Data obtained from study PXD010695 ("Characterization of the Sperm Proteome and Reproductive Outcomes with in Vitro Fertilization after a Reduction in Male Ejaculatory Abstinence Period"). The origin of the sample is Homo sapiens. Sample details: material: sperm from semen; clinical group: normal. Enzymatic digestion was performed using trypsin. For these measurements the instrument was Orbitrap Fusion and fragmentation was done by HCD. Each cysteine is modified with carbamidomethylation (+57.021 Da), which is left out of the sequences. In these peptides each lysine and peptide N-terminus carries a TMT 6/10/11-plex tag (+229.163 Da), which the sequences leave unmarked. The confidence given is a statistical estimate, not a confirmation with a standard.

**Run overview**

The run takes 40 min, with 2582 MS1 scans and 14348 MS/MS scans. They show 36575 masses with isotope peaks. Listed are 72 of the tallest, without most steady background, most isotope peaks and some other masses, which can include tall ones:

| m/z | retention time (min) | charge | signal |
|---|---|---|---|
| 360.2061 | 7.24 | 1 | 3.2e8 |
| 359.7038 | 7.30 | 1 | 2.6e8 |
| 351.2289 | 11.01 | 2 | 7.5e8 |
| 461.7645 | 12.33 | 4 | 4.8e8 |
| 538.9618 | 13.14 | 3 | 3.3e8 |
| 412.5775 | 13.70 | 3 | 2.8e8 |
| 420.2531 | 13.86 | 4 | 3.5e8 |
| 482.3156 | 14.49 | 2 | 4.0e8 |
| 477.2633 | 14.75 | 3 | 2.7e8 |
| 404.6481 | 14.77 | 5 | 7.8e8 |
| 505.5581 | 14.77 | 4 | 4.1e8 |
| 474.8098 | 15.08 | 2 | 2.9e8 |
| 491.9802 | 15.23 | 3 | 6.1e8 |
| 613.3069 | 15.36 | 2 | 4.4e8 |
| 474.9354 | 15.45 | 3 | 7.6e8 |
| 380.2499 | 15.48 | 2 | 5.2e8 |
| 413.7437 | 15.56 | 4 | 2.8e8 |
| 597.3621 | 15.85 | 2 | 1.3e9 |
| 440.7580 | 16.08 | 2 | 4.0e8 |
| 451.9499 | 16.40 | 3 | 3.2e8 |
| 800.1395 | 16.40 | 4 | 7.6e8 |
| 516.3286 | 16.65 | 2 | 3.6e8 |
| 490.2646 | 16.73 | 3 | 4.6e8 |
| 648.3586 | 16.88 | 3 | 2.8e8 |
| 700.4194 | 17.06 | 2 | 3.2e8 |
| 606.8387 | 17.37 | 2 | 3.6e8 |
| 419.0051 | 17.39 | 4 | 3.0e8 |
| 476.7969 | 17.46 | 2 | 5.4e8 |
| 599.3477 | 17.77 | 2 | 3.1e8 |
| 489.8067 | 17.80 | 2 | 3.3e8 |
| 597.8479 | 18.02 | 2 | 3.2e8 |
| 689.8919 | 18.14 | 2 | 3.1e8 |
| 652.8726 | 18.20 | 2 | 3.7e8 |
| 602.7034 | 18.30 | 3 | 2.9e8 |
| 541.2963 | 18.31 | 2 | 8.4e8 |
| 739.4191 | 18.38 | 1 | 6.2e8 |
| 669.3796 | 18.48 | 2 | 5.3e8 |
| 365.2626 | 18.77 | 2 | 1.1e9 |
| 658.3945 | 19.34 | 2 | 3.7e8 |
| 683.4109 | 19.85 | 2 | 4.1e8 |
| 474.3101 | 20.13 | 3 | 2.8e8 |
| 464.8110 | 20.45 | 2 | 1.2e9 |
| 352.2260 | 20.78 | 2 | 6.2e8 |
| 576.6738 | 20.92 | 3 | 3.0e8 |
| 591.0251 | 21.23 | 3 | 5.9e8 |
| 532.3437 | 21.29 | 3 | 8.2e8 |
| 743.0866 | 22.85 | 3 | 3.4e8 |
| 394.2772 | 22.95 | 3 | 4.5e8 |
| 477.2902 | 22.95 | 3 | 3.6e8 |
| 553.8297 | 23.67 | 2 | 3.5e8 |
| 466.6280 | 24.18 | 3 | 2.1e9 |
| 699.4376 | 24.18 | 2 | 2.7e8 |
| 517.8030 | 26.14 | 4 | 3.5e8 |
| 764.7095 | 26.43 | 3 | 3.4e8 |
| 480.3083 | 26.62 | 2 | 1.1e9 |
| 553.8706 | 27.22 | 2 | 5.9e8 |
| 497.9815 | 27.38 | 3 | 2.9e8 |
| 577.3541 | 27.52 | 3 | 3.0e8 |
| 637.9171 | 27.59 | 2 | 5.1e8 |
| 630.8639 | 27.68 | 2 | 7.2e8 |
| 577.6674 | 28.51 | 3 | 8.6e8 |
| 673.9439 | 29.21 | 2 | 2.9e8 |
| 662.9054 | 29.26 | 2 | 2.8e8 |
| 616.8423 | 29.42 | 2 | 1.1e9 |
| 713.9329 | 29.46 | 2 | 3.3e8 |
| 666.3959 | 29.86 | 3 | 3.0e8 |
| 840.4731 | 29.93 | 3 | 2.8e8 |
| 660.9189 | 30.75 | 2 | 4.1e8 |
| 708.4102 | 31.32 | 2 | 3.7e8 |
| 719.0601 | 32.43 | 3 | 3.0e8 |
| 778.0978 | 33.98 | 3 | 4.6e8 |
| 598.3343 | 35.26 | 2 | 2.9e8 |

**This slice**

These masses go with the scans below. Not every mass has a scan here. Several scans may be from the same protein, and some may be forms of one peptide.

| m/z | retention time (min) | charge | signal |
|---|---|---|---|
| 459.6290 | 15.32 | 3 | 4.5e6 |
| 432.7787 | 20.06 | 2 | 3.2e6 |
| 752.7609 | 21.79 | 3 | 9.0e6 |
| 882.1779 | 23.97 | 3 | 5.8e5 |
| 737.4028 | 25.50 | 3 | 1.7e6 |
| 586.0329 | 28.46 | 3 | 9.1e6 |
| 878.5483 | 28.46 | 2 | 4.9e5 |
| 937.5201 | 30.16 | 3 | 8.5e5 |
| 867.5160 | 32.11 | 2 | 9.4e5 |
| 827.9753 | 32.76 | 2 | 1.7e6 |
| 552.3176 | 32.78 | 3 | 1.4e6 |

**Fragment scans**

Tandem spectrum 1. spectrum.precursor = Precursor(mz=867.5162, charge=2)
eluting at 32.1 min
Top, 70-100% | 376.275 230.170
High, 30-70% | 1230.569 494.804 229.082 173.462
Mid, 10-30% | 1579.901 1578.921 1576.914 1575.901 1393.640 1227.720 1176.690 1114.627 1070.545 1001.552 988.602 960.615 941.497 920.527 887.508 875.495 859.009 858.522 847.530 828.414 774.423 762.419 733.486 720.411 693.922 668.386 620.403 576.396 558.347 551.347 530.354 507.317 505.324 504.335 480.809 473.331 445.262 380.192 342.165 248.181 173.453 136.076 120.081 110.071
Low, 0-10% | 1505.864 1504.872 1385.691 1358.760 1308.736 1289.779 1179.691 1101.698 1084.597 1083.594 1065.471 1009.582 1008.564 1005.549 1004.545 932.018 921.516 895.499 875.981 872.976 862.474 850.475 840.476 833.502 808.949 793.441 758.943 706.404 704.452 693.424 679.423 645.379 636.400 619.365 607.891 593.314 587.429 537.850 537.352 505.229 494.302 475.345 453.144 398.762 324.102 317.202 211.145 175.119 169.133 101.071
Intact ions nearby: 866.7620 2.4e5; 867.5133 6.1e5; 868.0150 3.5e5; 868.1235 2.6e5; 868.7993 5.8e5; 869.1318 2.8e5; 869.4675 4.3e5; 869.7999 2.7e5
Suggested sequence: SQISELNLLMK
Match probability: 0.99
Interpreted peaks: [(376.275, "y1+"), (230.170, "cleaved tag"), (859.009, "precursor-NH3++"), (1001.552, "b7+"), (1114.627, "b8+"), (774.423, "b5+"), (445.262, "b2+"), (1227.720, "b9+"), (1176.690, "y8+"), (480.809, "y6++"), (620.403, "y3+"), (507.317, "y2+"), (887.508, "b6+"), (733.486, "y4+"), (558.347, "b3+"), (847.530, "y5+"), (960.615, "y6+"), (530.354, "a3+"), (1289.779, "y9+"), (317.202, "b1+"), (645.379, "b4+"), (1358.760, "b10+"), (101.071, "imm. Q")]
Probable second peptide in the scan: QAWFIENEEQEYVQTVK, 3+, precursor 867.12. Ions: y2+ 475.345, y3+ 576.396, y4+ 704.452, b4+ 762.419, b5+ 875.495, b6+ 1004.545

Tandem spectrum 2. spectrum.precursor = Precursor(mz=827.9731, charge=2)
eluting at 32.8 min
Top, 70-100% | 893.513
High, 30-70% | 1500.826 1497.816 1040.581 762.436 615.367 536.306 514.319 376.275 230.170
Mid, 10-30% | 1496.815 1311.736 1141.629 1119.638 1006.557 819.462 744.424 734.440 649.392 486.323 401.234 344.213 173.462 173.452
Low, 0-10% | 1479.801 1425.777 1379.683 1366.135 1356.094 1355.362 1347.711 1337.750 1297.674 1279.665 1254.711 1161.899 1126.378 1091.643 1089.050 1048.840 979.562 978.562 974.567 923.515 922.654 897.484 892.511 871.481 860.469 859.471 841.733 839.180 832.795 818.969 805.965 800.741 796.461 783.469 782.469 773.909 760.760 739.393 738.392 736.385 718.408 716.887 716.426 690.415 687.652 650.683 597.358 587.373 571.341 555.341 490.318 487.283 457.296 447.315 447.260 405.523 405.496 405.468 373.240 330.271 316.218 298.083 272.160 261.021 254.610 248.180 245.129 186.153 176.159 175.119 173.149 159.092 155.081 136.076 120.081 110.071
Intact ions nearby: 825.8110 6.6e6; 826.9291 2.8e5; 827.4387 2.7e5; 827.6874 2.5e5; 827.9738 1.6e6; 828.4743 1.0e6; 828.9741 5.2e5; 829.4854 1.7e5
Suggested sequence: NGLTFPFICK
Match probability: 0.99
Interpreted peaks: [(893.513, "y5+"), (230.170, "cleaved tag"), (762.436, "b5+"), (615.367, "b4+"), (536.306, "y2+"), (514.319, "b3+"), (376.275, "y1+"), (1040.581, "y6+"), (819.462, "precursor-NH3++"), (1141.629, "y7+"), (344.213, "b1+"), (486.323, "a3+"), (401.234, "b2+"), (649.392, "y3+"), (734.440, "a5+"), (1006.557, "b7+"), (1119.638, "b8+"), (744.424, "b5-H2O+"), (1311.736, "y9+"), (818.969, "precursor-H2O++"), (587.373, "a4+"), (597.358, "b4-H2O+"), (1279.665, "b9+"), (120.081, "imm. F"), (796.461, "y4+"), (316.218, "a1+"), (1254.711, "y8+"), (1091.643, "a8+"), (245.129, "internal FP"), (979.562, "a7+ isotope"), (978.562, "a7+"), (447.260, "y5++"), (272.160, "internal GLT"), (373.240, "a2+")]

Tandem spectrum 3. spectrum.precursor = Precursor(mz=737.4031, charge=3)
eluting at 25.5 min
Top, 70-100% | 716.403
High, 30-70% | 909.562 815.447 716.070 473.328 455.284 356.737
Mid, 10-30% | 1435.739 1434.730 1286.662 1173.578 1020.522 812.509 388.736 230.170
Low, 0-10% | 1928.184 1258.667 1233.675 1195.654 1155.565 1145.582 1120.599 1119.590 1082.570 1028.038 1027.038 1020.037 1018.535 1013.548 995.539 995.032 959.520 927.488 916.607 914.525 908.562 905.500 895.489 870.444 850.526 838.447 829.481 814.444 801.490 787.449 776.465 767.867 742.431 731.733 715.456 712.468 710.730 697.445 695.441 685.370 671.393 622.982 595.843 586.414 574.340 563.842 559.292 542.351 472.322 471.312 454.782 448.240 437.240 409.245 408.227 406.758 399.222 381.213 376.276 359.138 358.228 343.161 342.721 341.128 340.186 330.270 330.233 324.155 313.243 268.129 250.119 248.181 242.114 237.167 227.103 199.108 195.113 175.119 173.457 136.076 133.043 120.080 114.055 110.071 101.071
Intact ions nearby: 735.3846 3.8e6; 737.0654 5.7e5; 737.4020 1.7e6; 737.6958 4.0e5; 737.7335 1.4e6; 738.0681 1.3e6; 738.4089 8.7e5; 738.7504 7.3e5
Suggested sequence: QIAEAYDVLSDPM[Oxidation]KR
Match probability: 0.90
Interpreted peaks: [(716.403, "precursor-CH4SO+++ isotope"), (716.070, "precursor-CH4SO+++"), (356.737, "y4-CH4SO++"), (388.736, "y4++"), (230.170, "cleaved tag"), (1435.739, "b11+ isotope"), (1020.522, "b7+"), (1434.730, "b11+"), (358.228, "b1+"), (671.393, "b4+"), (742.431, "b5+"), (437.240, "y5-H2O++"), (563.842, "y8-CH4SO++"), (471.312, "b2+"), (712.468, "y4-CH4SO+"), (1120.599, "b8+ isotope"), (1119.590, "b8+"), (542.351, "b3+"), (776.465, "y4+"), (175.119, "y1+"), (595.843, "y8++"), (905.500, "b6+"), (136.076, "imm. Y"), (1018.535, "b14++"), (731.733, "precursor-NH3+++"), (101.071, "imm. Q"), (914.525, "y6-CH4SO+"), (838.447, "y13-CH4SO++"), (330.233, "a1+"), (870.444, "y13++")]

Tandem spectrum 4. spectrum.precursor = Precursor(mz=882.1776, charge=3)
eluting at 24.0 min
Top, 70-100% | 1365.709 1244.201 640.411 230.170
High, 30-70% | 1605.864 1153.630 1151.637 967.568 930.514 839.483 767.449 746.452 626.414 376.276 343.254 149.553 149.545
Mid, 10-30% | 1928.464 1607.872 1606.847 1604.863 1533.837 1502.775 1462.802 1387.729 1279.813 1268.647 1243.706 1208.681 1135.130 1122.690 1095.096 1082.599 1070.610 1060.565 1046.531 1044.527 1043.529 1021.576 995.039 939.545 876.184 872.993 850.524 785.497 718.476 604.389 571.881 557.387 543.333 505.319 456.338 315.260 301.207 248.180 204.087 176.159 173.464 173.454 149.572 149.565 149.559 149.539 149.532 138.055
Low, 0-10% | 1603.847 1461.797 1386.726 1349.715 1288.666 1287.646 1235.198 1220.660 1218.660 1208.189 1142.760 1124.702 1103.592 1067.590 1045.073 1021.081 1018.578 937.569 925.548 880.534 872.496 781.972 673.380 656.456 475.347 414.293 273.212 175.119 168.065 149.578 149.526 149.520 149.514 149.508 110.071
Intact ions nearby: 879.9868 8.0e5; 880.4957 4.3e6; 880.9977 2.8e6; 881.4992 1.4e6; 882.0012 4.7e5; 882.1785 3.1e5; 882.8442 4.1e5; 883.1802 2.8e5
Suggested sequence: IITVEKHPDADSLYVEK
Match probability: 0.99
Interpreted peaks: [(230.170, "cleaved tag"), (640.411, "b7++"), (1365.709, "y10+"), (746.452, "b9++"), (376.276, "y1+"), (967.568, "y6+"), (839.483, "b11++"), (1153.630, "y8+"), (1151.637, "y16++"), (343.254, "b1+"), (930.514, "y12++"), (767.449, "y4+"), (505.319, "y2+"), (571.881, "b6++"), (1095.096, "y15++"), (604.389, "y3+"), (785.497, "b5+"), (456.338, "b2+"), (1021.576, "b14++ isotope"), (315.260, "a1+"), (1135.130, "b16++"), (1082.599, "y7+"), (1502.775, "y11+"), (1279.813, "b7+"), (1070.610, "b15++"), (557.387, "b3+"), (1268.647, "y9+"), (939.545, "b13++"), (995.039, "y13++"), (110.071, "imm. H"), (880.534, "y5+"), (1021.081, "b14++"), (656.456, "b4+"), (1142.760, "b6+"), (781.972, "b10++")]

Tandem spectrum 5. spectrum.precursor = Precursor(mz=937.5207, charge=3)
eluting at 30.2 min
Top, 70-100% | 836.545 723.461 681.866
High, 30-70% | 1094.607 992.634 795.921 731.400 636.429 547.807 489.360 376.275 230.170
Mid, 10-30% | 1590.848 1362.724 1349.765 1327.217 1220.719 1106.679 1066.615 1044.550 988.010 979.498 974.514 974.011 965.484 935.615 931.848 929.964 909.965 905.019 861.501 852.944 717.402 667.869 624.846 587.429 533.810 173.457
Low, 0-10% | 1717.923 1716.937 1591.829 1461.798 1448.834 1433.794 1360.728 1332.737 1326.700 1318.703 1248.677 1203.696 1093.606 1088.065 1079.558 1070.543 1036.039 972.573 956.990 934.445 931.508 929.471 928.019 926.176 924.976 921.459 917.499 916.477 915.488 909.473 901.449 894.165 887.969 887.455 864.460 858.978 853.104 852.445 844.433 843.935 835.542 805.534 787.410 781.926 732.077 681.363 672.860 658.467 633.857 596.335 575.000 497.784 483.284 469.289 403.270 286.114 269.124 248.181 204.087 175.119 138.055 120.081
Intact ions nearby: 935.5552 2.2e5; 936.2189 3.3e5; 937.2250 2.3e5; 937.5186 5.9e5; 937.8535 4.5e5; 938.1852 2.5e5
Suggested sequence: KAFCEPGNVENNGVLSFIK
Match probability: 0.99
Interpreted peaks: [(836.545, "y5+"), (681.866, "b8++"), (723.461, "y4+"), (376.275, "y1+"), (1094.607, "b5+"), (795.921, "b10++"), (731.400, "b9++"), (230.170, "cleaved tag"), (489.360, "y2+"), (636.429, "y3+"), (547.807, "b5++"), (992.634, "y7+"), (852.944, "b11++"), (931.848, "precursor-NH3+++"), (988.010, "b14++"), (909.965, "b12++"), (1349.765, "y10+"), (1220.719, "y9+"), (929.964, "b13-NH3++"), (1362.724, "b8+"), (979.498, "b14-NH3++"), (1106.679, "y8+"), (935.615, "y6+"), (1066.615, "a5+"), (624.846, "b7++"), (587.429, "b1+"), (1044.550, "b15++"), (1590.848, "b10+"), (805.534, "b3+"), (858.978, "y14++"), (1332.737, "y10-NH3+"), (596.335, "b6++"), (844.433, "b11-NH3++"), (483.284, "b4++"), (269.124, "internal PGN"), (1248.677, "b7+"), (120.081, "imm. F"), (1461.798, "b9+"), (901.449, "b12-NH3++"), (787.410, "b10-NH3++"), (1716.937, "y14+"), (1036.039, "b15-NH3++"), (929.471, "b13-H2O++"), (1203.696, "y9-NH3+"), (1079.558, "b16-NH3++"), (658.467, "b2+"), (286.114, "internal NNG"), (672.860, "b8-H2O++"), (1088.065, "b16++"), (403.270, "b3++"), (1433.794, "a9+"), (1448.834, "y11+"), (843.935, "b11-H2O++")]

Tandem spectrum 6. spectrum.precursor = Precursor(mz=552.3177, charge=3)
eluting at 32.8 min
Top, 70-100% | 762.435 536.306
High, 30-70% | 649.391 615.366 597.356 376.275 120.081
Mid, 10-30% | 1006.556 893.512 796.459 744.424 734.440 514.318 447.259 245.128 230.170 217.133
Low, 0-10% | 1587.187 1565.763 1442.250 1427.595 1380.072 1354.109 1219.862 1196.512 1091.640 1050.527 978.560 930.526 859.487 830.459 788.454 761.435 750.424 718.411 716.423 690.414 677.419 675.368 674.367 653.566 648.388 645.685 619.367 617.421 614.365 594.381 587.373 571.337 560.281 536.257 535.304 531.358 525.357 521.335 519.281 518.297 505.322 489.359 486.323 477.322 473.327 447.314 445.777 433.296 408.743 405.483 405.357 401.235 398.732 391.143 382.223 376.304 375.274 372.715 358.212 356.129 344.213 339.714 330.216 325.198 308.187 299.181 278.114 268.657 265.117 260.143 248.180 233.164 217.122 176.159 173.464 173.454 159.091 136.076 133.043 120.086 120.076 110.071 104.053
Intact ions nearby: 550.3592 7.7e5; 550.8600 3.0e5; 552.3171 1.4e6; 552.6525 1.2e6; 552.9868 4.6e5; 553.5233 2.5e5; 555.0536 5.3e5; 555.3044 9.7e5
Same neutral mass as scan 2, in a different charge state and at about the same time. Shared peaks include scan 2's b5+, b7+, y1+, y2+, y3+, y4+, y5+ and y5++.
Suggested sequence: NGLTFPFICK
Match probability: 0.99
Interpreted peaks: [(536.306, "y2+"), (762.435, "b5+"), (615.366, "b4+"), (649.391, "y3+"), (120.081, "imm. F"), (376.275, "y1+"), (597.356, "b4-H2O+"), (217.133, "internal FP-CO"), (796.459, "y4+"), (1006.556, "b7+"), (893.512, "y5+"), (245.128, "internal FP"), (514.318, "b3+"), (734.440, "a5+"), (230.170, "cleaved tag"), (447.259, "y5++"), (744.424, "b5-H2O+"), (978.560, "a7+"), (401.235, "b2+"), (268.657, "y2++"), (486.323, "a3+"), (587.373, "a4+"), (325.198, "y3++"), (859.487, "b6+"), (344.213, "b1+"), (358.212, "internal PFI"), (519.281, "y2-NH3+"), (260.143, "y2-NH3++"), (398.732, "y4++"), (133.043, "imm. C(cam)"), (518.297, "y2-H2O+")]

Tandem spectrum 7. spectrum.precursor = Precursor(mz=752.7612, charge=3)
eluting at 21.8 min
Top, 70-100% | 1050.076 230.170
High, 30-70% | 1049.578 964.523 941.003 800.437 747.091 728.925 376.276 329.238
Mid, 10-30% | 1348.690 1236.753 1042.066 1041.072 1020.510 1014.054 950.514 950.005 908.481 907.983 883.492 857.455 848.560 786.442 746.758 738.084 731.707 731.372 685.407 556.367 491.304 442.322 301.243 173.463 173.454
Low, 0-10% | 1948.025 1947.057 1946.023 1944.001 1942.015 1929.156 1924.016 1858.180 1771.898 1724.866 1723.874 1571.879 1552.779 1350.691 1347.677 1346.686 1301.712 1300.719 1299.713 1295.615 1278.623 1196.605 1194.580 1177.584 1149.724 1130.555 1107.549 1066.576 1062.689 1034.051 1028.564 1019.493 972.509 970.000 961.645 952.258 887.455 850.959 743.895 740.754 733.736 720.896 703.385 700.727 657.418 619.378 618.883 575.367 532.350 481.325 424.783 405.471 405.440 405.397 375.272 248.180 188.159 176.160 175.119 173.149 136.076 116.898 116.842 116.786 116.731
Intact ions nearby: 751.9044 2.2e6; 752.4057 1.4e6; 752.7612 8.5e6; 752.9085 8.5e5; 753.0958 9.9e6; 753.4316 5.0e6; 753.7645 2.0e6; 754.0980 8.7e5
Suggested sequence: VLNEDGYSSTIKDK
Match probability: 0.99
Interpreted peaks: [(230.170, "cleaved tag"), (376.276, "y1+"), (728.925, "y9++"), (800.437, "b5+"), (941.003, "b13++"), (964.523, "y13++"), (329.238, "b1+"), (747.091, "precursor-NH3+++"), (908.481, "y12++ isotope"), (301.243, "a1+"), (907.983, "y12++"), (857.455, "b6+"), (746.758, "precursor-H2O+++"), (491.304, "y2+"), (442.322, "b2+"), (848.560, "y3+"), (1020.510, "b7+"), (883.492, "b12++"), (685.407, "b4+"), (786.442, "y10++"), (556.367, "b3+"), (1236.753, "y7+"), (850.959, "y11++"), (136.076, "imm. Y"), (961.645, "y4+"), (424.783, "y3++"), (618.883, "y7++"), (1149.724, "y6+"), (575.367, "y6++"), (1107.549, "b8+"), (481.325, "y4++"), (1062.689, "y5+"), (1194.580, "b9+"), (1295.615, "b10+"), (1571.879, "y10+")]

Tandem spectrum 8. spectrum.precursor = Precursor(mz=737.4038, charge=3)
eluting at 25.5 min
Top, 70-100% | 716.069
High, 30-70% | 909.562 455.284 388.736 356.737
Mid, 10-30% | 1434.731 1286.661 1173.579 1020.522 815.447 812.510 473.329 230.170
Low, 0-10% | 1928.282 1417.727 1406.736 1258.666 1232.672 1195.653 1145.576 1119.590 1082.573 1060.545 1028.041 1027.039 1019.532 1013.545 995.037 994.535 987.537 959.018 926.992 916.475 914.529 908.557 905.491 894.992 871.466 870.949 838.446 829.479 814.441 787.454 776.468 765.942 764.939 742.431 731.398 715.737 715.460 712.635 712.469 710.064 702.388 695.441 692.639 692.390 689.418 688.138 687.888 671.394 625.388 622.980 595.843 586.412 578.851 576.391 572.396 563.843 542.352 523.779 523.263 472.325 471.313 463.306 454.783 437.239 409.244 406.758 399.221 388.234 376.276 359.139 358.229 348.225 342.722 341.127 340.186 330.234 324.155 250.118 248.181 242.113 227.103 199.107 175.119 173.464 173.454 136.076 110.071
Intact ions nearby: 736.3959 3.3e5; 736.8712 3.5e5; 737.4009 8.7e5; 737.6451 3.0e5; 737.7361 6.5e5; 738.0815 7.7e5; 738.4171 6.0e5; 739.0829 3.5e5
The same precursor as scan 3 and at about the same time. Shared peaks include that scan's b6+, b7+, b8+, b11+, y1+, y4+, y4++ and y8++.
Suggested sequence: QIAEAYDVLSDPM[Oxidation]KR
Match probability: 0.99
Interpreted peaks: [(716.069, "precursor-CH4SO+++"), (356.737, "y4-CH4SO++"), (388.736, "y4++"), (1020.522, "b7+"), (1434.731, "b11+"), (230.170, "cleaved tag"), (742.431, "b5+"), (563.843, "y8-CH4SO++"), (671.394, "b4+"), (358.229, "b1+"), (712.469, "y4-CH4SO+"), (471.313, "b2+"), (595.843, "y8++"), (1119.590, "b8+"), (175.119, "y1+"), (731.398, "precursor-H2O+++"), (894.992, "y14-CH4SO++"), (542.352, "b3+"), (776.468, "y4+"), (136.076, "imm. Y"), (1232.672, "b9+"), (905.491, "b6+"), (914.529, "y6-CH4SO+"), (330.234, "a1+"), (926.992, "y14++"), (1406.736, "a11+")]

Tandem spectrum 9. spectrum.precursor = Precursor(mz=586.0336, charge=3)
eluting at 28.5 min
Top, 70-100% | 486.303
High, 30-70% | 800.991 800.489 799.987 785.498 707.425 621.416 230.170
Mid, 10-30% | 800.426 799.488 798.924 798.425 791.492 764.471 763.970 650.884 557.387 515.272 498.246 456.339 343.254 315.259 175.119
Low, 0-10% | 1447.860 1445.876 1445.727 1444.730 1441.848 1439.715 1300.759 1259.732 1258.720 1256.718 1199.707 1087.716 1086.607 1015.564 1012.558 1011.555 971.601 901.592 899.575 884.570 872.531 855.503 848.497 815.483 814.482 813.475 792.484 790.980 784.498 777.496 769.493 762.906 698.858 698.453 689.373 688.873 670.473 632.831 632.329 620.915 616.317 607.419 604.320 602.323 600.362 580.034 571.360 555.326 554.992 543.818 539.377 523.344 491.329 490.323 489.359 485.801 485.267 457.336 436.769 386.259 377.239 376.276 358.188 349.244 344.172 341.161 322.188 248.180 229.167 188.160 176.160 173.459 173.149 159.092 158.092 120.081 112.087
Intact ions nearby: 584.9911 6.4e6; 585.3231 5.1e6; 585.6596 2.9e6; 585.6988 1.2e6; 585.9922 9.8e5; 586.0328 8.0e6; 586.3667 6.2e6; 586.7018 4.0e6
Suggested sequence: ILTIDVKPGWR
Match probability: 0.99
Interpreted peaks: [(486.303, "y6++"), (785.498, "b5+"), (621.416, "b7++"), (230.170, "cleaved tag"), (707.425, "y10++"), (515.272, "y4+"), (175.119, "y1+"), (498.246, "y4-NH3+"), (343.254, "b1+"), (557.387, "b3+"), (315.259, "a1+"), (456.339, "b2+"), (650.884, "y9++"), (791.492, "b10++"), (580.034, "precursor-H2O+++"), (698.453, "b9++"), (159.092, "imm. W"), (457.336, "internal VK"), (872.531, "y5+"), (543.818, "y7++"), (971.601, "y6+"), (670.473, "b4+"), (1300.759, "y9+"), (600.362, "y8++"), (884.570, "b6+"), (436.769, "y5++"), (344.172, "y2-NH3+"), (341.161, "internal PGW"), (158.092, "y1-NH3+"), (855.503, "y5-NH3+"), (1199.707, "y8+"), (539.377, "b3-H2O+"), (112.087, "imm. R-NH3")]

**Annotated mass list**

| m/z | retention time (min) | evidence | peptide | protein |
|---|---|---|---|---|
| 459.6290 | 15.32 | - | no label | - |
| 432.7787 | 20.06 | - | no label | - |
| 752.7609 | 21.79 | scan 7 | VLNEDGYSSTIKDK | DNAJB13 |
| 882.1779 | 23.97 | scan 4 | IITVEKHPDADSLYVEK | YARS1 |
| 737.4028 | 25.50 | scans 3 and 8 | QIAEAYDVLSDPM[Oxidation]KR | DNAJB13 |
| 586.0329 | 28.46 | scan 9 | ILTIDVKPGWR | DNAJB13 |
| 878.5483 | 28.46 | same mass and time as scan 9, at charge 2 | ILTIDVKPGWR | DNAJB13 |
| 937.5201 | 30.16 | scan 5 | KAFCEPGNVENNGVLSFIK | YARS1 |
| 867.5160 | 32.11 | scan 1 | SQISELNLLMK | TRIM36 |
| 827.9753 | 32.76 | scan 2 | NGLTFPFICK | ITPK1 |
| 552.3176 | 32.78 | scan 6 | NGLTFPFICK | ITPK1 |

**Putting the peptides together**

- Scans 3, 7, 8 and 9: 3 peptides of DnaJ homolog subfamily B member 13 (DNAJB13, P59910). These scans cover residues 47-61 and 165-189 of its 316 residues.
- Scans 4 and 5: 2 peptides of Tyrosine--tRNA ligase, cytoplasmic (YARS1, P54577). These scans cover residues 247-265 and 375-391 of its 528 residues.